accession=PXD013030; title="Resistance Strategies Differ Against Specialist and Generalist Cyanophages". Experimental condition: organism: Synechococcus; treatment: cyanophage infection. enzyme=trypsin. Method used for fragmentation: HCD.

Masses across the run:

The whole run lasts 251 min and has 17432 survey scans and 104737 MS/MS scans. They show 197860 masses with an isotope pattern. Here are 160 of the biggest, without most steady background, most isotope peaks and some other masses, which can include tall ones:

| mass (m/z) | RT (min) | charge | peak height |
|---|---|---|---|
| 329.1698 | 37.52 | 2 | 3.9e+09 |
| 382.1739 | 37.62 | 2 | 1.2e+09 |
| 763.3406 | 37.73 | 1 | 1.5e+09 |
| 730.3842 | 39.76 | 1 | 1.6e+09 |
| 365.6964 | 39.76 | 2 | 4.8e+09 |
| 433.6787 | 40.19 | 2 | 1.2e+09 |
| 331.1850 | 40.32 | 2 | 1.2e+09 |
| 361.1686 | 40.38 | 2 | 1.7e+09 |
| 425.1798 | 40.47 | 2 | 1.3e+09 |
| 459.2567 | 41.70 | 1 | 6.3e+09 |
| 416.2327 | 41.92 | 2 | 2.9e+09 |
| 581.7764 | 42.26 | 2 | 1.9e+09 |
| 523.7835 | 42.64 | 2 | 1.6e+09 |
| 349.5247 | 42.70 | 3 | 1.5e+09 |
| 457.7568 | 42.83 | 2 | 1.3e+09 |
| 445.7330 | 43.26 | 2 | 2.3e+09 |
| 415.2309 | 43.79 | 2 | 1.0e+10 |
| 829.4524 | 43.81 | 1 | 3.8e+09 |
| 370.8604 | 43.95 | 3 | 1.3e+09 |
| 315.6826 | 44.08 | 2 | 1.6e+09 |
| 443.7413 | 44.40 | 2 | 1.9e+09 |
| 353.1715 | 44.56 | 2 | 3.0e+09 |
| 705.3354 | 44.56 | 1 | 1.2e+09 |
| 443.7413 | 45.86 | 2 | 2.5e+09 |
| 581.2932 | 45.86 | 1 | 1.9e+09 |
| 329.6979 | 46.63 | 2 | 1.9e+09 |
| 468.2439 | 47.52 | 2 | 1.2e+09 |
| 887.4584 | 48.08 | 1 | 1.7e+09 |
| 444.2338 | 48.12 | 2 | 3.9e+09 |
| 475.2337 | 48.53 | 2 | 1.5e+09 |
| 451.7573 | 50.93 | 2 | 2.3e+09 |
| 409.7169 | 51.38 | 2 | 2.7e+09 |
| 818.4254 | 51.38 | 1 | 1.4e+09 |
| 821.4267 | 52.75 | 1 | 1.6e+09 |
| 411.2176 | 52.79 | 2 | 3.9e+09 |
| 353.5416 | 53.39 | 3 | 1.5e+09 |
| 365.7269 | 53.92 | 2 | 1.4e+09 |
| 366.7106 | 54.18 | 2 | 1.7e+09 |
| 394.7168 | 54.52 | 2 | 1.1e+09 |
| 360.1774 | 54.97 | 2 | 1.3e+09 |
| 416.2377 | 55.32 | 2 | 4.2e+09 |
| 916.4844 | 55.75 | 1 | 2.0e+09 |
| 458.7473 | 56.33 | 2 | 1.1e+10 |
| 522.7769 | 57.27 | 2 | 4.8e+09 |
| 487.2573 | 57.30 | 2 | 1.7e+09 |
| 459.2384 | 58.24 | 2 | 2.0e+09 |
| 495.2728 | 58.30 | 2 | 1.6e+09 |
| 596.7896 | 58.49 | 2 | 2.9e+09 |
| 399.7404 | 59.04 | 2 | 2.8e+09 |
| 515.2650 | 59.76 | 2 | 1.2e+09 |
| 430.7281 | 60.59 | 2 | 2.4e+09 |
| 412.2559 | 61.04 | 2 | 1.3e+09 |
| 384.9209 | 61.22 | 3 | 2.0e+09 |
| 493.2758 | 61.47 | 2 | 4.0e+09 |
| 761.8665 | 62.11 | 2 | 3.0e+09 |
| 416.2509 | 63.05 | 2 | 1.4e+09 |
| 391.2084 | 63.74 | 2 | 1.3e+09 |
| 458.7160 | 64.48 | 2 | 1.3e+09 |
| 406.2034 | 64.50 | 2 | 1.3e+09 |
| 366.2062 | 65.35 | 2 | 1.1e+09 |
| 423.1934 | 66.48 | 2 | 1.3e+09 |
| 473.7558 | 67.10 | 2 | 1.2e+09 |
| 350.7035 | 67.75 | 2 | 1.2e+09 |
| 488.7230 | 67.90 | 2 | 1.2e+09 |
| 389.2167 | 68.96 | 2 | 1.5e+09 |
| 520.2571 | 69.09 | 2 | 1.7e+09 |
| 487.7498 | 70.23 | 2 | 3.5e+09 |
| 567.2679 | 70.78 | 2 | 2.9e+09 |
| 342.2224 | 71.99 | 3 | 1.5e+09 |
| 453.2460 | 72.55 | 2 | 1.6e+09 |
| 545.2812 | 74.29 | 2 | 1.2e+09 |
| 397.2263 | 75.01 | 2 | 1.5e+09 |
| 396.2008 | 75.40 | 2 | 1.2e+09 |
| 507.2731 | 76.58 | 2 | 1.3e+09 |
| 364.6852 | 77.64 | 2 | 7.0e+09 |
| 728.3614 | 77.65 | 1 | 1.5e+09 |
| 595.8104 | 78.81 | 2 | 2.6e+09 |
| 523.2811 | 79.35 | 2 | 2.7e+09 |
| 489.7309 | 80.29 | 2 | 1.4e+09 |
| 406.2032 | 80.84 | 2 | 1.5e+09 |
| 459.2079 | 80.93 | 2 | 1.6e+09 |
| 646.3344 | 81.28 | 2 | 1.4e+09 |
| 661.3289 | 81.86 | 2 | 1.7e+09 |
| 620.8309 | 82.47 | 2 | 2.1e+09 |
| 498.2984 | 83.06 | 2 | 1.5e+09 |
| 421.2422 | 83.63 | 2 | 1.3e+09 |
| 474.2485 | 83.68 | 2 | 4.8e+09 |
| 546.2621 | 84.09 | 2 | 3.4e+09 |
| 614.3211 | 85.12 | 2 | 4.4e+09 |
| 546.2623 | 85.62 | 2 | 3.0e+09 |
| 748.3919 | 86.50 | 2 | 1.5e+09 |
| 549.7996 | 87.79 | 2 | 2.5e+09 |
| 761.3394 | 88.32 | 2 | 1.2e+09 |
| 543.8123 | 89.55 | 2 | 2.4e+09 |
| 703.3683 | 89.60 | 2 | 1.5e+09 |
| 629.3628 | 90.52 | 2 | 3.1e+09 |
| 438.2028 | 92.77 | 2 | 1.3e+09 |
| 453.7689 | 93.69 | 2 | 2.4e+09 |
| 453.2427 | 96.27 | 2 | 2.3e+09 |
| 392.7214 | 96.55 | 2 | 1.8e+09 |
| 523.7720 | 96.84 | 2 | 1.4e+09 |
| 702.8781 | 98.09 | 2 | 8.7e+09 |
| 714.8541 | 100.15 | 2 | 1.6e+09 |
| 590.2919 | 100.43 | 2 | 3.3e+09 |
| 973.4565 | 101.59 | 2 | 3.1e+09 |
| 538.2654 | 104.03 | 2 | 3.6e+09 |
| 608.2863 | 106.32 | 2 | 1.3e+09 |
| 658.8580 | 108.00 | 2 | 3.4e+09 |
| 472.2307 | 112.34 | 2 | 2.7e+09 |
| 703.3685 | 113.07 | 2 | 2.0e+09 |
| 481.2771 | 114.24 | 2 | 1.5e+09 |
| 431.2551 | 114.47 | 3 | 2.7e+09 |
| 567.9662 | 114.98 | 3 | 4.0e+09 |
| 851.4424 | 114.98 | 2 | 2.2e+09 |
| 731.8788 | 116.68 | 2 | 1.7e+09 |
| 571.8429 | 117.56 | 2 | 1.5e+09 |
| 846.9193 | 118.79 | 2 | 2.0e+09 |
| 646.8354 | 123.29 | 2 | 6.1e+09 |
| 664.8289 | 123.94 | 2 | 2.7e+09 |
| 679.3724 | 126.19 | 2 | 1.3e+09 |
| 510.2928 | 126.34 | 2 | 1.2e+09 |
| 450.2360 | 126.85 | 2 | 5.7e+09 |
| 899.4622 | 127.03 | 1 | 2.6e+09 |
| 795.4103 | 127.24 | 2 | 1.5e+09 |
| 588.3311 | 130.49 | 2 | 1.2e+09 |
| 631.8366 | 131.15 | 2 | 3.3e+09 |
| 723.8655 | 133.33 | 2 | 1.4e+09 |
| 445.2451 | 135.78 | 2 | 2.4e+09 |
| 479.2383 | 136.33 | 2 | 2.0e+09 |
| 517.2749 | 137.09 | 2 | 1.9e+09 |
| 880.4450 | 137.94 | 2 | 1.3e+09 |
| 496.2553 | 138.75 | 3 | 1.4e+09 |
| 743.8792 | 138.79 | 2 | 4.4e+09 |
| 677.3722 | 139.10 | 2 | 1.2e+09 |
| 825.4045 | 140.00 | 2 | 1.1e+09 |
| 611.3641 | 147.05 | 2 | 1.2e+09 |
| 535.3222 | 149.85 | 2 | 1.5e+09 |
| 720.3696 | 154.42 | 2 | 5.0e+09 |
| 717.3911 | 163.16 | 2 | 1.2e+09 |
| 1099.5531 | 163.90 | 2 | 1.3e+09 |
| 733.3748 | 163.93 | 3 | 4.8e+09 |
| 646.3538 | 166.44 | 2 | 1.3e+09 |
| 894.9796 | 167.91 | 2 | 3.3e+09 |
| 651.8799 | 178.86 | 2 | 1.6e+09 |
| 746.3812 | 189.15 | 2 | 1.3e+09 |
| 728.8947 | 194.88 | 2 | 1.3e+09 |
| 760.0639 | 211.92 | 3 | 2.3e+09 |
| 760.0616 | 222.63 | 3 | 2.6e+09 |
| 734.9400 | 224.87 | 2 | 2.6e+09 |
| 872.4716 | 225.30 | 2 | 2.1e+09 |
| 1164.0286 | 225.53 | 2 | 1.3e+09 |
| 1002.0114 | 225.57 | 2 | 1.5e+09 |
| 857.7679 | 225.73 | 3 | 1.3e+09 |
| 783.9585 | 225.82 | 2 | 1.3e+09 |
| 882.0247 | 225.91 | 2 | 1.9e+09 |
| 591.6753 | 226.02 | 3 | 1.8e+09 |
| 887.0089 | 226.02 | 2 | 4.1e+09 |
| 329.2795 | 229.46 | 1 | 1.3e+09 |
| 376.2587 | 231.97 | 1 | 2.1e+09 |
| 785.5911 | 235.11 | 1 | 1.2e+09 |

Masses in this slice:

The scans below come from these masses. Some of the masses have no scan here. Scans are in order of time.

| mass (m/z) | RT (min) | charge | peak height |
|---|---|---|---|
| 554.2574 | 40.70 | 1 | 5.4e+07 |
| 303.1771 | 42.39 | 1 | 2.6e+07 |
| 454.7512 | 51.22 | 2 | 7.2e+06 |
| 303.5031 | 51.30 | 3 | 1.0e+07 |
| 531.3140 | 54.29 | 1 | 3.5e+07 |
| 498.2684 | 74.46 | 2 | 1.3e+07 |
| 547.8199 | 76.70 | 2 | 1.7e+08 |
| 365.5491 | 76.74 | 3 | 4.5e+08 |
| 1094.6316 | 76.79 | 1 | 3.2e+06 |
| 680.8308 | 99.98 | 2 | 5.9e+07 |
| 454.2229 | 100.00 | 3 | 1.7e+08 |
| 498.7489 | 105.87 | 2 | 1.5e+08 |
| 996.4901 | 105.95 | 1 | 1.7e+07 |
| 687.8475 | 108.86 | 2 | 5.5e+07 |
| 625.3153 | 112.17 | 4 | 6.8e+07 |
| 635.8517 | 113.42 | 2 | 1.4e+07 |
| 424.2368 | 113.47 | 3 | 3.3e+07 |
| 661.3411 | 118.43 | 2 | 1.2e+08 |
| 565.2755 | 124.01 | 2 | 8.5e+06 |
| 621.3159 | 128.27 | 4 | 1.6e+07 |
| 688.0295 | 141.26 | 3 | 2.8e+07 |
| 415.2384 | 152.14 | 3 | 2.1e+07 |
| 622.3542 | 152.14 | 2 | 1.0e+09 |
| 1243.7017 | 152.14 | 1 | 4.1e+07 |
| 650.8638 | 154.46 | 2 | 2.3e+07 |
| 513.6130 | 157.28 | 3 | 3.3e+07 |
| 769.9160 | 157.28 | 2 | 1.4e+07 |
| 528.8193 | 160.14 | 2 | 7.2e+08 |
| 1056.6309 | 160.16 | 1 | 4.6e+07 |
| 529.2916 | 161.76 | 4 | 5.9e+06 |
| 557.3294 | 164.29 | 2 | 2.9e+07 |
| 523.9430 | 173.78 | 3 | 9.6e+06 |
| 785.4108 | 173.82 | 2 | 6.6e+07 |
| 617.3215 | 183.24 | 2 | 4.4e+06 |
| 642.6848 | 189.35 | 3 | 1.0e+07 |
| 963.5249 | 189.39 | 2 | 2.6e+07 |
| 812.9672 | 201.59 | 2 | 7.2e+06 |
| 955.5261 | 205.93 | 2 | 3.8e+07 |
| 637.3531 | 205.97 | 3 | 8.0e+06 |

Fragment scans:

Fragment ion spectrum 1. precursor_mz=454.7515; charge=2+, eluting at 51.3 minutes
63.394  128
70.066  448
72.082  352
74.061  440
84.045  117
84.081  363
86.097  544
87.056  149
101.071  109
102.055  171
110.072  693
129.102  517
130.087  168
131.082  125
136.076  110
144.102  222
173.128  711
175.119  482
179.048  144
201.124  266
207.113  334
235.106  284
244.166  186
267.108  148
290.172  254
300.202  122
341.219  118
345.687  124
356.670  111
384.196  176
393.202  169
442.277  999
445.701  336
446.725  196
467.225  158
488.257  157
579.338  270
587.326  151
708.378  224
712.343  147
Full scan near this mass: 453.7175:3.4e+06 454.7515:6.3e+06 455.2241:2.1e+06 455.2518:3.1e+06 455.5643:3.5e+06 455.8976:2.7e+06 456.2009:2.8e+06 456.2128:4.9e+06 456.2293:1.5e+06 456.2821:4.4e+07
Top candidate: SLEHPAVR
Confidence: 0.99
Peak identities:
mz,ion
70.07,imm P
72.08,imm V
84.05,imm E-H2O
86.10,imm L/I
102.06,imm E
110.07,imm H
173.13,a2
175.12,y1
201.12,b2
267.11,internal EH
290.17,y5 2+
345.69,y6-H2O 2+
442.28,y4
467.23,b4
579.34,y5
708.38,y6

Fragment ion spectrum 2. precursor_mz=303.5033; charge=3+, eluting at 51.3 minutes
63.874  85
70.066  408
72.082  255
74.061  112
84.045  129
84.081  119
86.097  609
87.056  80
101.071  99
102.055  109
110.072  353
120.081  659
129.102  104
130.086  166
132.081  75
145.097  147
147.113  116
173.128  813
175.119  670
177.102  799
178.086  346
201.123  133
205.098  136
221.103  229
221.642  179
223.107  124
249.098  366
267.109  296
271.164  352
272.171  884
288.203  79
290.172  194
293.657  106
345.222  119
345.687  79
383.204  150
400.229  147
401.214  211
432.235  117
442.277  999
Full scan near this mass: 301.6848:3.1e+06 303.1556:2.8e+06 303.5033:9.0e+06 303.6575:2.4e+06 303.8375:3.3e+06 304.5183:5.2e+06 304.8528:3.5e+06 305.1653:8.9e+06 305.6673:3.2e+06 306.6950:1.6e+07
The same neutral mass as scan 1, in a different charge state and at about the same time. Recurring here: that scan's b2, y1, y4 and y5 2+.
Top candidate: SLEHPAVR
Confidence: 0.99
Peak identities:
mz,ion
70.07,imm P
72.08,imm V
84.05,imm E-H2O
86.10,imm L/I
102.06,imm E
110.07,imm H
173.13,a2
175.12,y1
201.12,b2
221.64,y4 2+
249.10,internal EH-H2O
267.11,internal EH
290.17,y5 2+
345.22,y3
345.69,y6-H2O 2+
442.28,y4

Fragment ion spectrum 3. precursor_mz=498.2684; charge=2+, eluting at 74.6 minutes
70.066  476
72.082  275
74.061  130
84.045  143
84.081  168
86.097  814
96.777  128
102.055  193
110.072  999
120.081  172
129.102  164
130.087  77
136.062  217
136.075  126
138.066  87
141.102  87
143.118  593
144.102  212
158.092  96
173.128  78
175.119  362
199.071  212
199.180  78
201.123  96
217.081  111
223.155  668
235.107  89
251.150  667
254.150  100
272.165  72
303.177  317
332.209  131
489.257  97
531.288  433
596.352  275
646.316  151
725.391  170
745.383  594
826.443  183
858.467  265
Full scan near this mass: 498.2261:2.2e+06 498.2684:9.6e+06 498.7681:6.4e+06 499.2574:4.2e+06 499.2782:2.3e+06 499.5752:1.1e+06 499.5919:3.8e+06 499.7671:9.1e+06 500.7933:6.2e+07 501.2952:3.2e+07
Top candidate: HLVDLDGAR
Confidence: 0.99
Peak identities:
mz,ion
72.08,imm V
86.10,imm L/I
110.07,imm H
158.09,y1-NH3
175.12,y1
223.16,a2
251.15,b2
303.18,y3
332.21,b3-H2O
489.26,prec-H2O 2+
531.29,y5
646.32,y6
745.38,y7
858.47,y8

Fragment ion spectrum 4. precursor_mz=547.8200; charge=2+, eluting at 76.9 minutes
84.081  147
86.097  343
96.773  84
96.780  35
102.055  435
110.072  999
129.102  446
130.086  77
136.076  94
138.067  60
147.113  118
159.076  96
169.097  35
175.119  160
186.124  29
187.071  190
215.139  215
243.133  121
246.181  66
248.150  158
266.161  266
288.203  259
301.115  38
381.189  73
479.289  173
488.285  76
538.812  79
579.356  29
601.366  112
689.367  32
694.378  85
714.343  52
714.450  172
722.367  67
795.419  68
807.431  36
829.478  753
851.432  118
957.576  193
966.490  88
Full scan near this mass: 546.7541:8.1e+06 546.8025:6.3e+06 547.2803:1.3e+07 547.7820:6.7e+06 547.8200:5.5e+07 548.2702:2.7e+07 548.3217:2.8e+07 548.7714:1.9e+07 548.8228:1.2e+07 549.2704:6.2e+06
Top candidate: HKDLIAEIR
Confidence: 0.99
Peak identities:
mz,ion
84.08,imm K-NH3
86.10,imm L/I
102.06,imm E
110.07,imm H
175.12,y1
215.14,internal EI-CO
243.13,internal EI
248.15,b2-H2O
266.16,b2
288.20,y2
381.19,b3
479.29,y8 2+
488.29,y4
538.81,prec-H2O 2+
601.37,y5
714.45,y6
807.43,b7
829.48,y7
957.58,y8

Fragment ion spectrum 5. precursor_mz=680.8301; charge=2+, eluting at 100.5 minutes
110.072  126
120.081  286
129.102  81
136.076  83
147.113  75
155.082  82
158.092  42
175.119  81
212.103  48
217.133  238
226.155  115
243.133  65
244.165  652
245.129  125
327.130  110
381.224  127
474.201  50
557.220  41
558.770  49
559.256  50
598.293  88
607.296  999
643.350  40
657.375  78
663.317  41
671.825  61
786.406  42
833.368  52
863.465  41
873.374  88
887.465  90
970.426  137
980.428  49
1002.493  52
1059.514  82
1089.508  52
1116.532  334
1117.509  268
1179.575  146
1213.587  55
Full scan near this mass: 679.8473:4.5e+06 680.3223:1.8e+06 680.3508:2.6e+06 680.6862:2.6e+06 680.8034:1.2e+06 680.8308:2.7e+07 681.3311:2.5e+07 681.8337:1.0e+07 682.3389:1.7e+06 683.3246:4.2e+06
Top candidate: FPGGDTEYLHPK
Confidence: 0.99
Peak identities:
mz,ion
110.07,imm H
120.08,imm F
129.10,y1-H2O
136.08,imm Y
147.11,y1
155.08,internal PG
212.10,internal PGG
217.13,a2
226.16,y2-H2O
244.17,y2
245.13,b2
327.13,internal PGGD
381.22,y3
474.20,b5
557.22,internal PGGDTE
558.77,y10 2+
559.26,b10 2+
598.29,y11-H2O 2+
607.30,y11 2+
657.38,y5
671.83,prec-H2O 2+
786.41,y6
887.47,y7
980.43,b9
1002.49,y8
1059.51,y9
1089.51,a10
1116.53,y10
1117.51,b10
1213.59,y11

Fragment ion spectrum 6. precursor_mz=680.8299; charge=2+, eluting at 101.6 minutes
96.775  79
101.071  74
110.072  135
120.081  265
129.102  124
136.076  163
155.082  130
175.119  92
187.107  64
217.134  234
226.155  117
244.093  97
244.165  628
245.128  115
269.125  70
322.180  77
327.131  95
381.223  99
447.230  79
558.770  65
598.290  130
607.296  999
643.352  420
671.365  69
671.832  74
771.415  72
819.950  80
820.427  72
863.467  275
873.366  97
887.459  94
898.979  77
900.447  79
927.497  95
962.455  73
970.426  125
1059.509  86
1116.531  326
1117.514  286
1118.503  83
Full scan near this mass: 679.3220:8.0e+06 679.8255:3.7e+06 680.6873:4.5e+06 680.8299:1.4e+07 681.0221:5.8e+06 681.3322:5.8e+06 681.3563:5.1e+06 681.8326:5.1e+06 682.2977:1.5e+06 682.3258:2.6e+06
Same precursor as scan 5. The peaks in common include that scan's b2, y2, y3, y7, y9, y10, y10 2+ and y11 2+.
Top candidate: FPGGDTEYLHPK
Confidence: 0.99
Peak identities:
mz,ion
110.07,imm H
120.08,imm F
129.10,y1-H2O
136.08,imm Y
155.08,internal PG
217.13,a2
226.16,y2-H2O
244.17,y2
245.13,b2
327.13,internal PGGD
381.22,y3
558.77,y10 2+
598.29,y11-H2O 2+
607.30,y11 2+
887.46,y7
1059.51,y9
1116.53,y10

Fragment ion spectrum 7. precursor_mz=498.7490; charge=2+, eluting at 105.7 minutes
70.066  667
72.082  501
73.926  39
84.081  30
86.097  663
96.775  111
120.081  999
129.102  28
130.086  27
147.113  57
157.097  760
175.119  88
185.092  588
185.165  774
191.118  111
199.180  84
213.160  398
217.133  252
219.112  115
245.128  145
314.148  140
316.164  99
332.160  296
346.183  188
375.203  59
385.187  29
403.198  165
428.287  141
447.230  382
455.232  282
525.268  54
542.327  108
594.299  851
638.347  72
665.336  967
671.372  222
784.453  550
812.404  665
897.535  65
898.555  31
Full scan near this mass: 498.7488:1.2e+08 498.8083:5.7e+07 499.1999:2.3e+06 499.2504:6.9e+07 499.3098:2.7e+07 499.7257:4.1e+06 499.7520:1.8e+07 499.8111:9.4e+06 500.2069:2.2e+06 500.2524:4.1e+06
Top candidate: SPFAFTGNR
Confidence: 0.99
Peak identities:
mz,ion
70.07,imm P
120.08,imm F
157.10,a2
175.12,y1
185.09,b2
191.12,internal FA-CO
217.13,internal PF-CO
219.11,internal FA
245.13,internal PF
314.15,b3-H2O
316.16,internal PFA
332.16,b3
346.18,y3
375.20,a4
385.19,b4-H2O
403.20,b4
447.23,y4
455.23,y8 2+
594.30,y5
665.34,y6
812.40,y7

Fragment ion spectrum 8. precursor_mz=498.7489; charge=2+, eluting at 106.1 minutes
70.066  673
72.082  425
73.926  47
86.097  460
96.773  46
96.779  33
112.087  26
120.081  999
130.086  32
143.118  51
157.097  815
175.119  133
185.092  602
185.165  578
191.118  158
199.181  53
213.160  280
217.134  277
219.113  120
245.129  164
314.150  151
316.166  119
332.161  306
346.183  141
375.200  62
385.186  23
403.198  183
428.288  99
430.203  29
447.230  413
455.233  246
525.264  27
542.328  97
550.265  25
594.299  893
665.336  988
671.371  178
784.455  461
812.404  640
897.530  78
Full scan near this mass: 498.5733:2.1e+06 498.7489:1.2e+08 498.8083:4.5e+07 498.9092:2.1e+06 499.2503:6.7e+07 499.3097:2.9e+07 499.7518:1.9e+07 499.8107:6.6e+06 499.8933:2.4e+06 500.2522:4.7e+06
The same precursor as scan 7 and at about the same time. Recurring here: scan 7's b4, y1, y3, y4, y5, y6, y7 and y8 2+.
Top candidate: SPFAFTGNR
Confidence: 0.99
Peak identities:
mz,ion
70.07,imm P
112.09,imm R-NH3
120.08,imm F
157.10,a2
175.12,y1
185.09,b2
191.12,internal FA-CO
217.13,internal PF-CO
219.11,internal FA
245.13,internal PF
314.15,b3-H2O
316.17,internal PFA
332.16,b3
346.18,y3
375.20,a4
385.19,b4-H2O
403.20,b4
430.20,y4-NH3
447.23,y4
455.23,y8 2+
550.27,b5
594.30,y5
665.34,y6
812.40,y7

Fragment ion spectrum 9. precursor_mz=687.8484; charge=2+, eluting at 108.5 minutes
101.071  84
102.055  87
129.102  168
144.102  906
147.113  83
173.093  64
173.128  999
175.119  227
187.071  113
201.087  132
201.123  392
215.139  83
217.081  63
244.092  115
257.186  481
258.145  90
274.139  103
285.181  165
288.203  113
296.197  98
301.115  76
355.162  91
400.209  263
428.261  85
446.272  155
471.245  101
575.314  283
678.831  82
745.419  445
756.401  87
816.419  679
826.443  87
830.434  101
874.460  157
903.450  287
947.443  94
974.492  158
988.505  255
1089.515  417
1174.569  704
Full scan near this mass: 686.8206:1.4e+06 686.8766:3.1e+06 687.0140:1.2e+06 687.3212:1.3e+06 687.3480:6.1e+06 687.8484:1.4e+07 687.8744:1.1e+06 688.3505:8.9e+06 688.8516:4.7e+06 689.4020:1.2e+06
Top candidate: TVGENEGIESALR
Confidence: 0.99
Peak identities:
mz,ion
102.06,imm E
173.13,a2
175.12,y1
187.07,internal GE
201.12,b2
217.08,internal ES
244.09,internal EN
258.15,b3
288.20,y2
301.12,internal GEN
428.26,y4-H2O
446.27,y4
575.31,y5
745.42,y7
874.46,y8
988.51,y9
1174.57,y11

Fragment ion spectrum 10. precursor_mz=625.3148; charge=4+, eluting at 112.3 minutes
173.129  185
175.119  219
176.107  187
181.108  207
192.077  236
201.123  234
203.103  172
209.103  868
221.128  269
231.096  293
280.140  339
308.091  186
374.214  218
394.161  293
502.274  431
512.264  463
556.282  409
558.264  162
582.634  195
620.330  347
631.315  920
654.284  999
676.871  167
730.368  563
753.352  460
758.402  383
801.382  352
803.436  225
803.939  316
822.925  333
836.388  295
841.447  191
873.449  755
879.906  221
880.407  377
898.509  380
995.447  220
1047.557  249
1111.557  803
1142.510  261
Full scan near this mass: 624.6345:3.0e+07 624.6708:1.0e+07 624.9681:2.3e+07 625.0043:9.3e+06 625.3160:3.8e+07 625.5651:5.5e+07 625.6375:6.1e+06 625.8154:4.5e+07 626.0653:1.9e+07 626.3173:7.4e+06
Top candidate: AHASTEGVTK(cm)FLNPSVAGHLM(ox)EK
Confidence: 0.25
Peak identities:
mz,ion
181.11,a2
209.10,b2
280.14,b3
582.63,y15 3+
654.28,b7
753.35,b8
822.93,y14 2+
836.39,b9-H2O
841.45,y15-CH4SO 2+
873.45,y15 2+

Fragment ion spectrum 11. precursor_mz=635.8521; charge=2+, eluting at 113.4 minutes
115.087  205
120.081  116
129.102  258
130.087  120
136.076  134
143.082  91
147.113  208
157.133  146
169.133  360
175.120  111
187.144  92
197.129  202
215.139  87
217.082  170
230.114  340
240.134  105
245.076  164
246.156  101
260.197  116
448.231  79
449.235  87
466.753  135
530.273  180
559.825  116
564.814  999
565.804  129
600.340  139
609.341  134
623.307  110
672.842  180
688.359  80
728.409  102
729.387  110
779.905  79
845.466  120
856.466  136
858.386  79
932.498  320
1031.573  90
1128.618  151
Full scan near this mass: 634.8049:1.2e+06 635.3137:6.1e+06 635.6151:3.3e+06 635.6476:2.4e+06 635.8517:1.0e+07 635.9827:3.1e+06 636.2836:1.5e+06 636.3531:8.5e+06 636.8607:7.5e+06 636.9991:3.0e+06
Top candidate: AAPVSHVWYLK
Confidence: 0.99
Peak identities:
mz,ion
115.09,a2
129.10,y1-H2O
130.09,y1-NH3
136.08,imm Y
143.08,b2
147.11,y1
169.13,internal PV-CO
197.13,internal PV
240.13,b3
260.20,y2
466.75,y7 2+
564.81,y9 2+
609.34,y4
845.47,y6
932.50,y7
1031.57,y8
1128.62,y9

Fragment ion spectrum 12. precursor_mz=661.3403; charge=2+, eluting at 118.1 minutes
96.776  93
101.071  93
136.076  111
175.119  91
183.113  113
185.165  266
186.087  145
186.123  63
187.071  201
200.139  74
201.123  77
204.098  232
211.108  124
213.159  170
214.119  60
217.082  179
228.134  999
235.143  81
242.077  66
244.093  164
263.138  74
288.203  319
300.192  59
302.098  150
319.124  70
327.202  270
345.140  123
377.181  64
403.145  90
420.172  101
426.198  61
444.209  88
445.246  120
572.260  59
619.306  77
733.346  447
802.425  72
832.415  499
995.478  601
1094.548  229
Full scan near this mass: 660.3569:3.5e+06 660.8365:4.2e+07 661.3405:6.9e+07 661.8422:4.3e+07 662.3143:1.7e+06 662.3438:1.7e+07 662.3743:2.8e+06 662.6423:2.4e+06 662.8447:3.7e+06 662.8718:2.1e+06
Top candidate: LNVYVNSEDIR
Confidence: 0.99
Peak identities:
mz,ion
136.08,imm Y
175.12,y1
186.12,internal NV-CO
200.14,a2
211.11,b2-NH3
214.12,internal NV
217.08,internal SE
228.13,b2
235.14,internal VY-CO
263.14,internal VY
288.20,y2
327.20,b3
377.18,internal NVY
619.31,y5
733.35,y6
832.42,y7
995.48,y8
1094.55,y9

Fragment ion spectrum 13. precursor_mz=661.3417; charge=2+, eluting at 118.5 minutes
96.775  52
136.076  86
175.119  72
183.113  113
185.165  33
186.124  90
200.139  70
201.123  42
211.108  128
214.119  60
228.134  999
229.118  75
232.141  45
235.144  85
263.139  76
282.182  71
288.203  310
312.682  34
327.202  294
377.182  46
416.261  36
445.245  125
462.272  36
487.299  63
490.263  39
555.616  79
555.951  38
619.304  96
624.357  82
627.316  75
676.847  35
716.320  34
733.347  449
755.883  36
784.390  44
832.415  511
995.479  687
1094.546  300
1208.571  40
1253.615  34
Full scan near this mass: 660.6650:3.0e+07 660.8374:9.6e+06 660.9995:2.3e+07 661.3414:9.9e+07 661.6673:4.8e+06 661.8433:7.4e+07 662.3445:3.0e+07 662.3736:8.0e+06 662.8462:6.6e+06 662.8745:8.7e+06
The same precursor as scan 12 and at about the same time. Recurring here: scan 12's b3, y1, y2, y5, y6, y7, y8 and y9.
Top candidate: LNVYVNSEDIR
Confidence: 0.99
Peak identities:
mz,ion
136.08,imm Y
175.12,y1
186.12,internal NV-CO
200.14,a2
201.12,internal DI-CO
211.11,b2-NH3
214.12,internal NV
228.13,b2
229.12,internal DI
235.14,internal VY-CO
263.14,internal VY
288.20,y2
327.20,b3
377.18,internal NVY
462.27,a4
490.26,b4
619.30,y5
716.32,y6-NH3
733.35,y6
832.42,y7
995.48,y8
1094.55,y9

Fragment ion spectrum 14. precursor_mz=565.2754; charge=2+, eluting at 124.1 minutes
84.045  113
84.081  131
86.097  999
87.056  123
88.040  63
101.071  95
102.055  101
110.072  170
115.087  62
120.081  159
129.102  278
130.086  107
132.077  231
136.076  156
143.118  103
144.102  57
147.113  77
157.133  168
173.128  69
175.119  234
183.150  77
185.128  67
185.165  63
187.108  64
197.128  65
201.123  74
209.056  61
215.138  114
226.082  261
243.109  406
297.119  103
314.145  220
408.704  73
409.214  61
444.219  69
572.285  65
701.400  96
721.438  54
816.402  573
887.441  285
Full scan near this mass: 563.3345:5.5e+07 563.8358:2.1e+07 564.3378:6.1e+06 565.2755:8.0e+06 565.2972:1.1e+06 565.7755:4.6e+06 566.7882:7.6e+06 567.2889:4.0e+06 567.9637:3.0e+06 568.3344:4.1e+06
Top candidate: NQAPFYFSR
Confidence: 0.99
Peak identities:
mz,ion
84.05,imm Q-NH3
87.06,a1
101.07,imm Q
120.08,imm F
136.08,imm Y
175.12,y1
226.08,b2-NH3
243.11,b2
297.12,b3-NH3
314.15,b3
408.70,y6 2+
409.21,y3
444.22,y7 2+
572.29,y4
816.40,y6
887.44,y7

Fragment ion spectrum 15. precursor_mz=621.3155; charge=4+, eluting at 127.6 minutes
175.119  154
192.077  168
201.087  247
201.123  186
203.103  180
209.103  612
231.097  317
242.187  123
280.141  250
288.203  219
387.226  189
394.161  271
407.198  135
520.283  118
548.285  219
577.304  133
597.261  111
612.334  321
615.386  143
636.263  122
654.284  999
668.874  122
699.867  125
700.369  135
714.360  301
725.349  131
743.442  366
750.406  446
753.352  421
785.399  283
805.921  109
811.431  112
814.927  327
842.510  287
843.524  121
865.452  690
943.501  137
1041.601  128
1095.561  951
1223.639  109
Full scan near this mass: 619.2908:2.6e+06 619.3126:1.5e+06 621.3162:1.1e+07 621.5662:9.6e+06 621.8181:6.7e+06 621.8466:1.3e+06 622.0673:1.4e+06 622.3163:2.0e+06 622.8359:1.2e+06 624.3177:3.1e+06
Top candidate: AHASTEGVTK(cm)FLNPSVAGHLMEK
Confidence: 0.35
Peak identities:
mz,ion
201.12,internal VT
203.10,internal TE-CO
209.10,b2
231.10,internal TE
280.14,b3
387.23,internal VTK(cm)
407.20,y3
520.28,y4
577.30,y15 3+
597.26,b6
654.28,b7
714.36,y6
725.35,a8
753.35,b8
785.40,y7
805.92,y14-H2O 2+
814.93,y14 2+
865.45,y15 2+
943.50,y17 2+

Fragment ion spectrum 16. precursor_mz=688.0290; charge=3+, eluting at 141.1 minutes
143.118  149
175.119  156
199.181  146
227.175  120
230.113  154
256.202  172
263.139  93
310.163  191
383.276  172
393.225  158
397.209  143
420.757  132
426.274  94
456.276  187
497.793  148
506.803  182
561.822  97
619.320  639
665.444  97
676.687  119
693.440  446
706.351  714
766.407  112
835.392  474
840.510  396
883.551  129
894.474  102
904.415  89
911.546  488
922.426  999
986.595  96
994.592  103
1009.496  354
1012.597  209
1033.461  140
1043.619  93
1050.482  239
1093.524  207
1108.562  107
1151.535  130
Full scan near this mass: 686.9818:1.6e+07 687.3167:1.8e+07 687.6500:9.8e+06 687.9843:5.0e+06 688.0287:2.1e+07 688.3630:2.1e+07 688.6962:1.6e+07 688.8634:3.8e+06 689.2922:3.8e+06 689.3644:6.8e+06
Top candidate: ILRPGGVFATQSESPEAFR
Confidence: 0.99
Peak identities:
mz,ion
175.12,y1
199.18,a2
227.18,b2
230.11,internal TQ
310.16,y5 2+
383.28,b3
393.23,y3
420.76,b8 2+
456.28,b9 2+
497.79,b10-H2O 2+
506.80,b10 2+
561.82,b11-H2O 2+
619.32,y5
665.44,a7
693.44,b7
706.35,y6
835.39,y7
840.51,b8
883.55,a9
904.42,y8-H2O
911.55,b9
922.43,y8
994.59,b10-H2O
1012.60,b10
1033.46,y9-NH3
1050.48,y9
1151.54,y10

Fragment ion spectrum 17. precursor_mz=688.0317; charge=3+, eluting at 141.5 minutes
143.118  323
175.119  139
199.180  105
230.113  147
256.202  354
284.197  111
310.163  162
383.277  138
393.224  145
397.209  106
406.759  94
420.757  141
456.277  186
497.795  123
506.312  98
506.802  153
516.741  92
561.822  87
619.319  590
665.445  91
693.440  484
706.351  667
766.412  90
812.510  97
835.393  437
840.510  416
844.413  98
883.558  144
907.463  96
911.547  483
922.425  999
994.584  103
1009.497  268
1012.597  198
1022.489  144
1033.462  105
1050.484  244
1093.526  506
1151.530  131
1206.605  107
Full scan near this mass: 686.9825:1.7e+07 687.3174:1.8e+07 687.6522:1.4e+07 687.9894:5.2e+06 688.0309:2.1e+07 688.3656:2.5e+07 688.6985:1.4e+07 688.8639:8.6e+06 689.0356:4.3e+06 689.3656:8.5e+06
The same precursor as scan 16 and at about the same time. Shared peaks include that scan's y3, y5, y5 2+, y6, y7, y8, y9 and y10.
Top candidate: ILRPGGVFATQSESPEAFR
Confidence: 0.99
Peak identities:
mz,ion
175.12,y1
199.18,a2
230.11,internal TQ
310.16,y5 2+
383.28,b3
393.22,y3
420.76,b8 2+
456.28,b9 2+
497.80,b10-H2O 2+
506.80,b10 2+
516.74,y9-H2O 2+
561.82,b11-H2O 2+
619.32,y5
665.45,a7
693.44,b7
706.35,y6
812.51,a8
835.39,y7
840.51,b8
883.56,a9
911.55,b9
922.43,y8
994.58,b10-H2O
1012.60,b10
1033.46,y9-NH3
1050.48,y9
1151.53,y10

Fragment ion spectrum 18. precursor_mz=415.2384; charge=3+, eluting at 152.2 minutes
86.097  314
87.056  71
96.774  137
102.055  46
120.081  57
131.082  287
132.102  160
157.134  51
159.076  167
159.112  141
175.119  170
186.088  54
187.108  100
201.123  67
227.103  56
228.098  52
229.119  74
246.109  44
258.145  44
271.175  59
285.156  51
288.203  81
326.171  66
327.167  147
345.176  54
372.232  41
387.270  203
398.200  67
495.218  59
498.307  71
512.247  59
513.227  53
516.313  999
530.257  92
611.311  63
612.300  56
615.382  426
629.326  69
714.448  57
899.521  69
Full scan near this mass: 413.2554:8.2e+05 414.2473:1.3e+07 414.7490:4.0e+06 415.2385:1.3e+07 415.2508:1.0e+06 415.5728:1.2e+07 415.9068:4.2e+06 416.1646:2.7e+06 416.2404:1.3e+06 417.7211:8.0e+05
Top candidate: SASVANVVEVLR
Confidence: 0.99
Peak identities:
mz,ion
86.10,imm L/I
87.06,imm N
102.06,imm E
131.08,a2
159.08,b2
159.11,internal SV-CO
175.12,y1
186.09,internal AN
187.11,internal SV
201.12,internal VE-CO
228.10,b3-H2O
229.12,internal VE
246.11,b3
258.15,internal ASV
271.18,y2-NH3
285.16,internal VAN
288.20,y2
327.17,b4-H2O
345.18,b4
387.27,y3
398.20,b5-H2O
498.31,y4-H2O
512.25,b6-H2O
513.23,b6-NH3
516.31,y4
530.26,b6
611.31,b7-H2O
612.30,b7-NH3
615.38,y5
629.33,b7
714.45,y6

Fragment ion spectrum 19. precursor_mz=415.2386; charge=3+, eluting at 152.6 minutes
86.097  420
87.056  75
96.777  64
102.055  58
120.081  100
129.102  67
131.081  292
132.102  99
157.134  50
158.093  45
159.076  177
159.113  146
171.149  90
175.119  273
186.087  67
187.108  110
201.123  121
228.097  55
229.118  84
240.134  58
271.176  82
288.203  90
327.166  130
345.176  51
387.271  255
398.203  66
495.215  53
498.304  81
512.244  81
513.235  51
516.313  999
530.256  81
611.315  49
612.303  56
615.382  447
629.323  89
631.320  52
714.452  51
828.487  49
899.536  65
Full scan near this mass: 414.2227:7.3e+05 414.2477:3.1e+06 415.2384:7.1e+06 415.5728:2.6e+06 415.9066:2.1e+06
Same precursor as scan 18 and at about the same time. The peaks in common include scan 18's b6, b7, y1, y2, y3, y4, y5 and y6.
Top candidate: SASVANVVEVLR
Confidence: 0.99
Peak identities:
mz,ion
86.10,imm L/I
87.06,imm N
102.06,imm E
131.08,a2
158.09,y1-NH3
159.08,b2
159.11,internal SV-CO
175.12,y1
186.09,internal AN
187.11,internal SV
201.12,internal VE-CO
228.10,b3-H2O
229.12,internal VE
271.18,y2-NH3
288.20,y2
327.17,b4-H2O
345.18,b4
387.27,y3
398.20,b5-H2O
498.30,y4-H2O
512.24,b6-H2O
513.24,b6-NH3
516.31,y4
530.26,b6
611.32,b7-H2O
612.30,b7-NH3
615.38,y5
629.32,b7
714.45,y6
828.49,y7
899.54,y8

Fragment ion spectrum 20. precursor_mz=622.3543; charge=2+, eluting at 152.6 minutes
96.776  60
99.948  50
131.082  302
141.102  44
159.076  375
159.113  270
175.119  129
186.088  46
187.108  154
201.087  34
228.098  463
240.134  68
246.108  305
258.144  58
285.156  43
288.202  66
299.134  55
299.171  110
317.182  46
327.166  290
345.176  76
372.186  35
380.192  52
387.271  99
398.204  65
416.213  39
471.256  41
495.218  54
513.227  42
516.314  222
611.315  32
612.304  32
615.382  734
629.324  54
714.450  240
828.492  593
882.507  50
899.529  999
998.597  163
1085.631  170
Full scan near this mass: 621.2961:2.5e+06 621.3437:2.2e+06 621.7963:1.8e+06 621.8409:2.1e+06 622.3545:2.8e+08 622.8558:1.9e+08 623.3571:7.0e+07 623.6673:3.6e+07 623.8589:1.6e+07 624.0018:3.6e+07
Same neutral mass as scan 19, in a different charge state and at about the same time. Shared peaks include that scan's y1, y2, y3, y4, y5, y6, y7 and y8.
Top candidate: SASVANVVEVLR
Confidence: 0.99
Peak identities:
mz,ion
131.08,a2
159.08,b2
159.11,internal SV-CO
175.12,y1
186.09,internal AN
187.11,internal SV
228.10,b3-H2O
240.13,internal ASV-H2O
246.11,b3
258.14,internal ASV
285.16,internal VAN
288.20,y2
317.18,a4
327.17,b4-H2O
345.18,b4
372.19,internal SVAN
387.27,y3
398.20,b5-H2O
416.21,b5
513.23,b6-NH3
516.31,y4
611.32,b7-H2O
612.30,b7-NH3
615.38,y5
629.32,b7
714.45,y6
828.49,y7
882.51,y8-NH3
899.53,y8
998.60,y9
1085.63,y10

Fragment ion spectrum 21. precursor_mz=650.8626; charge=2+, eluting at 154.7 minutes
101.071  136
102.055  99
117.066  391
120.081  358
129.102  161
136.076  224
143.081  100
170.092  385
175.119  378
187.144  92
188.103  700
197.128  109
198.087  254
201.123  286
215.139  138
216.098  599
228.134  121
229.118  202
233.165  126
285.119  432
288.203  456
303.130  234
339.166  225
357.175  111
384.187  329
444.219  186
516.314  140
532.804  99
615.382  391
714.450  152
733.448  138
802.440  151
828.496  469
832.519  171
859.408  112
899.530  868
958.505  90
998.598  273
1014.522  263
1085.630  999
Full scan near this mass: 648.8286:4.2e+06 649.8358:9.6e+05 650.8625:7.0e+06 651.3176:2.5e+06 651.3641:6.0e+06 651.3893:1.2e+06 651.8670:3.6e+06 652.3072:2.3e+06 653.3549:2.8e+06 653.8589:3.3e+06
Compared with scan 20, the neutral mass is about 57.02 Da heavier. The peaks in common include that scan's y2, y4, y5, y6, y7, y8, y9 and y10. Moved by the same mass: scan 20's b2 to 216.10, b3 to 303.13.
Top candidate: (cam)-SASVANVVEVLR
Confidence: 0.70
Peak identities:
mz,ion
102.06,imm E
117.07,a1
175.12,y1
188.10,a2
198.09,b2-H2O
201.12,internal VE-CO
216.10,b2
229.12,internal VE
285.12,b3-H2O
288.20,y2
303.13,b3
384.19,b4-H2O
516.31,y4
615.38,y5
714.45,y6
828.50,y7
899.53,y8
998.60,y9
1085.63,y10

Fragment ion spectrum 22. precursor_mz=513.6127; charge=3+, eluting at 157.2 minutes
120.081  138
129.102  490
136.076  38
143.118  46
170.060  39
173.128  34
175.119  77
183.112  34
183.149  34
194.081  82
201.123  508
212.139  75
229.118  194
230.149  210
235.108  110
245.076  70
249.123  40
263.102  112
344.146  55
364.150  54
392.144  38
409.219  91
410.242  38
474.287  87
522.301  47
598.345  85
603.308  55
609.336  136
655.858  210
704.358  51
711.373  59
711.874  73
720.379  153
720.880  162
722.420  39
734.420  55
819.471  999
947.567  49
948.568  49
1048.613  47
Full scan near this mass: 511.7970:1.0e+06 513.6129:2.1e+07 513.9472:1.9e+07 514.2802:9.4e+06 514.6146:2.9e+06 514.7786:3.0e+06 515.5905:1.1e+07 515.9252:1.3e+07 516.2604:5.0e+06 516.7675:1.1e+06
Top candidate: VEDFTKPLSLSFR
Confidence: 0.99
Peak identities:
mz,ion
120.08,imm F
175.12,y1
201.12,a2
212.14,internal TK-H2O
229.12,b2
230.15,internal TK
235.11,internal SF
245.08,internal ED
249.12,internal FT
263.10,internal DF
344.15,b3
364.15,internal DFT
392.14,internal EDF
409.22,y3
410.24,y7 2+
474.29,y8 2+
522.30,y4
598.35,y10 2+
609.34,y5
655.86,y11 2+
711.37,y12-H2O 2+
711.87,y12-H2O 2+ 13C
722.42,y6
819.47,y7
947.57,y8
948.57,y8 13C
1048.61,y9

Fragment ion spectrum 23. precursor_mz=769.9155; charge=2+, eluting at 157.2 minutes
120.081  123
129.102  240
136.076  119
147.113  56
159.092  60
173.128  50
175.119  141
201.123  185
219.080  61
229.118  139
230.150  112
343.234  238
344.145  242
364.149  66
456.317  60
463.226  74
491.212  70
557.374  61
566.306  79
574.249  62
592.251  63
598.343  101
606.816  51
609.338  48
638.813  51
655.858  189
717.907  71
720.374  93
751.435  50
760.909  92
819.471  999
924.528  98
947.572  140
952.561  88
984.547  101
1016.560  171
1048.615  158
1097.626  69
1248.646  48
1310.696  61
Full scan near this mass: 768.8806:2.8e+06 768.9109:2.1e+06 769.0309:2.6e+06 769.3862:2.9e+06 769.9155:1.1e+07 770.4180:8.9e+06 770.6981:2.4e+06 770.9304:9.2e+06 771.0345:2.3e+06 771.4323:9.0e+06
Same neutral mass as scan 22, in a different charge state and at about the same time. The peaks in common include that scan's b3, y1, y5, y7, y8, y9, y10 2+ and y11 2+.
Top candidate: VEDFTKPLSLSFR
Confidence: 0.99
Peak identities:
mz,ion
120.08,imm F
175.12,y1
201.12,a2
229.12,b2
230.15,internal TK
344.15,b3
364.15,internal DFT
463.23,a4
491.21,b4
574.25,b5-H2O
598.34,y10 2+
609.34,y5
655.86,y11 2+
760.91,prec-H2O 2+
819.47,y7
947.57,y8
1048.62,y9
1310.70,y11

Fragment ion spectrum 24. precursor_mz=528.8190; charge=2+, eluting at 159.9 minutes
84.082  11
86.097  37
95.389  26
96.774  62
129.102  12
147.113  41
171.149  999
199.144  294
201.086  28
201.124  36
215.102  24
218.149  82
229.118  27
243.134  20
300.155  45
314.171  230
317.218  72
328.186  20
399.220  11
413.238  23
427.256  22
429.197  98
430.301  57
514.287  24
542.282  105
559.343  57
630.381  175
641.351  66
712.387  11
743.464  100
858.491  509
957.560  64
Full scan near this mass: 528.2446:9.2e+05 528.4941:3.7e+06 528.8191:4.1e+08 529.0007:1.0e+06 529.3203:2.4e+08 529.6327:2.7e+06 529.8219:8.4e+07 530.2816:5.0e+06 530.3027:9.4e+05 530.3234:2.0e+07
Top candidate: VVDLAEIVAK
Confidence: 0.99
Peak identities:
mz,ion
84.08,imm K-NH3
86.10,imm L/I
129.10,y1-H2O
147.11,y1
171.15,a2
199.14,b2
201.09,internal AE
201.12,y2-NH3
215.10,internal VD
218.15,y2
229.12,internal DL
243.13,internal EI
300.16,internal DLA
314.17,b3
317.22,y3
328.19,internal VDL
399.22,internal VDLA
413.24,internal AEIV
427.26,b4
429.20,internal DLAE
430.30,y4
559.34,y5
630.38,y6
743.46,y7
858.49,y8
957.56,y9

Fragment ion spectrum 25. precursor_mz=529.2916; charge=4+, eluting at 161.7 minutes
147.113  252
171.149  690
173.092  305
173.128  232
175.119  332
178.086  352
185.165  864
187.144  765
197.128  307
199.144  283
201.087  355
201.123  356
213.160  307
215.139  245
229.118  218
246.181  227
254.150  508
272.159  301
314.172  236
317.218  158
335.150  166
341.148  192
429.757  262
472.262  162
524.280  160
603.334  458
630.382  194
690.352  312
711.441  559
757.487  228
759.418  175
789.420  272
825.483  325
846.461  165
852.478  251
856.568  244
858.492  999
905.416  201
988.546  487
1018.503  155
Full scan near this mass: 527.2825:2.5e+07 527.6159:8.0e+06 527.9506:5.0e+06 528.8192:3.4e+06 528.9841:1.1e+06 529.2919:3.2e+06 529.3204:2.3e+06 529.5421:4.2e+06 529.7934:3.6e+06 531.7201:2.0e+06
Top candidate: (cam)-TIDALMKLDLPSGVDIEVK
Confidence: 0.15
Other possibilities: TIDALM(cam)KLDLPSGVDIEVK 0.05; TIDALMK(cam)LDLPSGVDIEVK 0.05
Peak identities for the leading candidate:
mz,ion
147.11,y1
246.18,y2
254.15,b2-H2O
272.16,b2
472.26,b8 2+
603.33,y5
759.42,y7
846.46,y8

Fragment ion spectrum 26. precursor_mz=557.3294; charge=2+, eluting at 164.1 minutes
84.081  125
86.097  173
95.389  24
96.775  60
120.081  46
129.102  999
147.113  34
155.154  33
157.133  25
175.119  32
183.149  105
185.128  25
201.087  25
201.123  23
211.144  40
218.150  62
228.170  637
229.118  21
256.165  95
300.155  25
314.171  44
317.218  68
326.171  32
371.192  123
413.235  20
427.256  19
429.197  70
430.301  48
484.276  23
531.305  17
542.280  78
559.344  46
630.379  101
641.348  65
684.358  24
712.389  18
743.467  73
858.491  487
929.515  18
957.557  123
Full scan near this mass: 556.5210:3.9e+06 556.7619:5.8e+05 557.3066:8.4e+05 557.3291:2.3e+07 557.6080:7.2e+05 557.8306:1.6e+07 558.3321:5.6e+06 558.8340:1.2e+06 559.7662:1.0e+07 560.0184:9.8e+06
Compared with scan 24, the neutral mass is about 57.02 Da heavier. Recurring here: that scan's y2, y3, y4, y5, y6, y7, y8 and y9. Shifted by that mass: scan 24's b2 to 256.17, b3 to 371.19, b4 to 484.28.
Top candidate: (cam)-VVDLAEIVAK
Confidence: 0.85
Peak identities:
mz,ion
84.08,imm K-NH3
86.10,imm L/I
129.10,a1
147.11,y1
157.13,internal LA-CO
185.13,internal LA
201.09,internal AE
201.12,y2-NH3
218.15,y2
228.17,a2
229.12,internal DL
256.17,b2
300.16,internal DLA
314.17,internal LAE
317.22,y3
371.19,b3
413.24,internal AEIV
427.26,internal LAEI
429.20,internal DLAE
430.30,y4
484.28,b4
559.34,y5
630.38,y6
684.36,b6
743.47,y7
858.49,y8
957.56,y9

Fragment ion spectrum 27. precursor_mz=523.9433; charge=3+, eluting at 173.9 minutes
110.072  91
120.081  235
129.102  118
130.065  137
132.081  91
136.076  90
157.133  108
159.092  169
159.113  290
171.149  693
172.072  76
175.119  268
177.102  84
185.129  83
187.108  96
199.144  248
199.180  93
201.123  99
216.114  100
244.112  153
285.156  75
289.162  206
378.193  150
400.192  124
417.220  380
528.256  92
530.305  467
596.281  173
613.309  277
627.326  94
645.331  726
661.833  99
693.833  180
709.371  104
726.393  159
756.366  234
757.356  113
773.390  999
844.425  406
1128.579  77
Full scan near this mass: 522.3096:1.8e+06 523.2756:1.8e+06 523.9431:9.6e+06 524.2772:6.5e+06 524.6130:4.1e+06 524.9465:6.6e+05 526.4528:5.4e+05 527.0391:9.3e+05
Top candidate: VVGWGNLAQDLQNR
Confidence: 0.99
Peak identities:
mz,ion
157.13,internal LA-CO
159.09,imm W
171.15,a2
172.07,internal GN
175.12,y1
185.13,internal LA
199.14,b2
216.11,internal GW-CO
244.11,internal GW
285.16,internal GNL
289.16,y2
378.19,y6-H2O 2+
400.19,y3-NH3
417.22,y3
530.31,y4
596.28,b6-NH3
613.31,b6
627.33,y5-H2O
645.33,y5
709.37,b7-NH3
726.39,b7
756.37,y6-NH3
773.39,y6
844.43,y7
1128.58,y10

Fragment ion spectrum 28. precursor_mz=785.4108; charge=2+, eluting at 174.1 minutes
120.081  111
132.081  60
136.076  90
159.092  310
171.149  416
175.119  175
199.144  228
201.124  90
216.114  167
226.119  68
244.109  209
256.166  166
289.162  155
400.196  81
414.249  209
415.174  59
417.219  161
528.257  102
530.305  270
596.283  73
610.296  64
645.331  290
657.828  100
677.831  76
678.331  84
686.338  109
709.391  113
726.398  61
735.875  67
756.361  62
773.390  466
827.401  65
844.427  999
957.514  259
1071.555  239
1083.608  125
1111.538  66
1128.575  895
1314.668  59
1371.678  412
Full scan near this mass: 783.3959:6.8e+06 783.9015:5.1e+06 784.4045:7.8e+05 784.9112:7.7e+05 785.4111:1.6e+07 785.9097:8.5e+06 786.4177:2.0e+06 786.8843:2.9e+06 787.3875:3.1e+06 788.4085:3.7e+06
The same neutral mass as scan 27, at another charge and at about the same time. Shared peaks include scan 27's y1, y2, y3, y4, y5, y6, y7 and y10.
Top candidate: VVGWGNLAQDLQNR
Confidence: 0.99
Peak identities:
mz,ion
159.09,imm W
171.15,a2
175.12,y1
199.14,b2
216.11,internal GW-CO
244.11,internal GW
256.17,b3
289.16,y2
400.20,y3-NH3
415.17,internal GWGN
417.22,y3
530.31,y4
596.28,b6-NH3
645.33,y5
657.83,y11 2+
677.83,y12-NH3 2+
678.33,y12-NH3 2+ 13C
686.34,y12 2+
726.40,b7
735.88,y13 2+
756.36,y6-NH3
773.39,y6
827.40,y7-NH3
844.43,y7
957.51,y8
1071.56,y9
1128.58,y10
1371.68,y12

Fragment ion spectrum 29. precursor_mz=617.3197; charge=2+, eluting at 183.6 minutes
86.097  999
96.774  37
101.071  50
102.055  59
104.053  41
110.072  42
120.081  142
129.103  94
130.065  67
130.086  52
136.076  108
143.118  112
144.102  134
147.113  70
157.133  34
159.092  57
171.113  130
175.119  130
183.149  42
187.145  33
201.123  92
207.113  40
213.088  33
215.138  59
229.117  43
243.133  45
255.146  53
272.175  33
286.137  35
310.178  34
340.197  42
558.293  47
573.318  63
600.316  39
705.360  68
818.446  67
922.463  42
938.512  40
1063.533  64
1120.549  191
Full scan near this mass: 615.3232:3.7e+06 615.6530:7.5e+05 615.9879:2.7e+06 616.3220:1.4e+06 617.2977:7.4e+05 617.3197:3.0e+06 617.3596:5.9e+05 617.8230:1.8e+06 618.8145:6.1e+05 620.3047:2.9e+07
Top candidate: IGGGMIFTFYK
Confidence: 0.99
Peak identities:
mz,ion
86.10,imm L/I
104.05,imm M
120.08,imm F
129.10,y1-H2O
130.09,y1-NH3
136.08,imm Y
143.12,a2
147.11,y1
171.11,b2
310.18,y2
558.29,y4
705.36,y5
818.45,y6
1063.53,y9
1120.55,y10

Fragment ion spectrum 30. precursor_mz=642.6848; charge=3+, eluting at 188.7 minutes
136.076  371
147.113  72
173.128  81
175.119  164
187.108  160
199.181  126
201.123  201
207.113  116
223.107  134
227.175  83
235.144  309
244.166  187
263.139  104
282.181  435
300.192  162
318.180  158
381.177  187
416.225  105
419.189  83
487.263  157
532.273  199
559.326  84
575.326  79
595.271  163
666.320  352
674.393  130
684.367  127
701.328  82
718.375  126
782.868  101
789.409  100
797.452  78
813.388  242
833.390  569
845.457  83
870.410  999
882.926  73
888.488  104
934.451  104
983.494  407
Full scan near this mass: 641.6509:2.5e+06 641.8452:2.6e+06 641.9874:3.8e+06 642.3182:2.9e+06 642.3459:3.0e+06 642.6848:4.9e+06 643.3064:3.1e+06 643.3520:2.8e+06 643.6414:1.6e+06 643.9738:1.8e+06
Top candidate: FGLIQPPADVDVVM(ox)IAPK
Confidence: 0.90
Peak identities:
mz,ion
147.11,y1
244.17,y2
318.18,b3
559.33,b5
575.33,y5
674.39,y6
684.37,y13 2+
888.49,y8

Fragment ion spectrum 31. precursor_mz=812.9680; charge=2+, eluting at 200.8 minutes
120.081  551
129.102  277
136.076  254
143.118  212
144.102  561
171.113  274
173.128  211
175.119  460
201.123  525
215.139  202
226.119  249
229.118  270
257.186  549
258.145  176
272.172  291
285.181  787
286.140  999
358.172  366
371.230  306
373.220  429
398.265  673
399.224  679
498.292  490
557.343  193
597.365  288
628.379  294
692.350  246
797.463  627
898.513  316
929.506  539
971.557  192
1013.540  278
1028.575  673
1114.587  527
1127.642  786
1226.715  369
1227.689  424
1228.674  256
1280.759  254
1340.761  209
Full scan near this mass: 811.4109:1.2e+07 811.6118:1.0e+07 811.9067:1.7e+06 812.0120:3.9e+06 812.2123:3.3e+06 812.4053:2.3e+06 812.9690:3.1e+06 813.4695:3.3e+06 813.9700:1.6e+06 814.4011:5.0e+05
Top candidate: AVDIVVVDSVAALTPR
Confidence: 0.75
Other possibilities: AVDLVVVDSVAALTPR 0.25
Peak identities for the leading candidate:
mz,ion
143.12,a2
171.11,b2
175.12,y1
201.12,internal DI-CO
215.14,internal LT
229.12,internal DI
258.15,a3
272.17,y2
286.14,b3
371.23,a4
373.22,y3
399.22,b4
498.29,b5
557.34,y5
597.37,b6
628.38,y6
929.51,y9
1028.58,y10
1127.64,y11
1226.72,y12

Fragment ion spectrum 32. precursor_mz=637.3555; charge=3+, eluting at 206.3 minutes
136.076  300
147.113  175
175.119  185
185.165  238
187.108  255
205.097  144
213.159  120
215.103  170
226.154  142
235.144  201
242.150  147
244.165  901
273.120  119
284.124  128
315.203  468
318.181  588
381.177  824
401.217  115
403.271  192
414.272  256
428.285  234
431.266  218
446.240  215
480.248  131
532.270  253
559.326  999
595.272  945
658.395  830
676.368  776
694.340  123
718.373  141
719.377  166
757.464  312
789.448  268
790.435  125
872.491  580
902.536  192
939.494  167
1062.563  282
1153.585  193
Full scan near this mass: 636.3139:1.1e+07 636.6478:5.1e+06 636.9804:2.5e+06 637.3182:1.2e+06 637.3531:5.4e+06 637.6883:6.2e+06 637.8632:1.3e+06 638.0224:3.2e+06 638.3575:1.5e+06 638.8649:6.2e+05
Against scan 30, this peptide measures about 15.99 Da lighter. Recurring here: scan 30's b3, b5, y1 and y2. Shifted by that mass, divided by the ion's charge: that scan's y6 to 658.40, y8 to 872.49, y13 2+ to 676.37.
Top candidate: FGLIQPPADVDVVMIAPK
Confidence: 0.99
Peak identities:
mz,ion
147.11,y1
187.11,internal DV-CO
205.10,b2
215.10,internal DV
226.15,y2-H2O
242.15,internal IQ
244.17,y2
284.12,internal PAD
315.20,y3
318.18,b3
381.18,internal PPAD
403.27,a4
428.29,y4
431.27,b4
480.25,internal PPADV
559.33,b5
595.27,internal PPADVD
658.40,y6
676.37,y13 2+
757.46,y7
872.49,y8
939.49,b9
1153.59,b11

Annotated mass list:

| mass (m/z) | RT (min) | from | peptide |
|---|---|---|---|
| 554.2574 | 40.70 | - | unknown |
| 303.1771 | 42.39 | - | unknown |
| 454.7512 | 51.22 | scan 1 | SLEHPAVR |
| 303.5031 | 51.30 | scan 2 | SLEHPAVR |
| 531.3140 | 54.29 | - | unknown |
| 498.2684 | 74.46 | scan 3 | HLVDLDGAR |
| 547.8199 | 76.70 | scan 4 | HKDLIAEIR |
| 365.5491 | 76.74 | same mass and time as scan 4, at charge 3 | HKDLIAEIR |
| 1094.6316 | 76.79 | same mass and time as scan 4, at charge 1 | HKDLIAEIR |
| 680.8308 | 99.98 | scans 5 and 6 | FPGGDTEYLHPK |
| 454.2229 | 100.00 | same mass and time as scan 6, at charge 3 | FPGGDTEYLHPK |
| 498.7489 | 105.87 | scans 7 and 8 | SPFAFTGNR |
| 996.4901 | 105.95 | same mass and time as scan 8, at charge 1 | SPFAFTGNR |
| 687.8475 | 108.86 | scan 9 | TVGENEGIESALR |
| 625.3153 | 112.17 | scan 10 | AHASTEGVTK(cm)FLNPSVAGHLM(ox)EK (only a guess) |
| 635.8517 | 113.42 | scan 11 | AAPVSHVWYLK |
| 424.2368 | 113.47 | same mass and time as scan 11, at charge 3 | AAPVSHVWYLK |
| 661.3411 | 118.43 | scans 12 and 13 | LNVYVNSEDIR |
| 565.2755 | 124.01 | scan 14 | NQAPFYFSR |
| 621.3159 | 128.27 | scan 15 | AHASTEGVTK(cm)FLNPSVAGHLMEK (only a guess) |
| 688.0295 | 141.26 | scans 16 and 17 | ILRPGGVFATQSESPEAFR |
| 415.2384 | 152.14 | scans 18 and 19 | SASVANVVEVLR |
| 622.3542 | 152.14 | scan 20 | SASVANVVEVLR |
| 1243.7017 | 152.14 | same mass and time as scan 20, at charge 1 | SASVANVVEVLR |
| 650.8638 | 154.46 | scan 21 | (cam)-SASVANVVEVLR (uncertain) |
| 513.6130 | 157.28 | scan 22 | VEDFTKPLSLSFR |
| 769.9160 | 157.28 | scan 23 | VEDFTKPLSLSFR |
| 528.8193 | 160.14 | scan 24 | VVDLAEIVAK |
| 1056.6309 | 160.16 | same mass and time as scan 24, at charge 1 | VVDLAEIVAK |
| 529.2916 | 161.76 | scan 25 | (cam)-TIDALMKLDLPSGVDIEVK (only a guess) |
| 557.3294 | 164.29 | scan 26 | (cam)-VVDLAEIVAK |
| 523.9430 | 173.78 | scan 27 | VVGWGNLAQDLQNR |
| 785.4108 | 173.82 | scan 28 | VVGWGNLAQDLQNR |
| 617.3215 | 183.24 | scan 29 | IGGGMIFTFYK |
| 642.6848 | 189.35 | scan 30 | FGLIQPPADVDVVM(ox)IAPK |
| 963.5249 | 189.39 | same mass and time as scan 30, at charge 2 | FGLIQPPADVDVVM(ox)IAPK |
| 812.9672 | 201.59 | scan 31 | AVDIVVVDSVAALTPR (I or L uncertain) |
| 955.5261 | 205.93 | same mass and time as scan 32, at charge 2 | FGLIQPPADVDVVMIAPK |
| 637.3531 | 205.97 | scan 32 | FGLIQPPADVDVVMIAPK |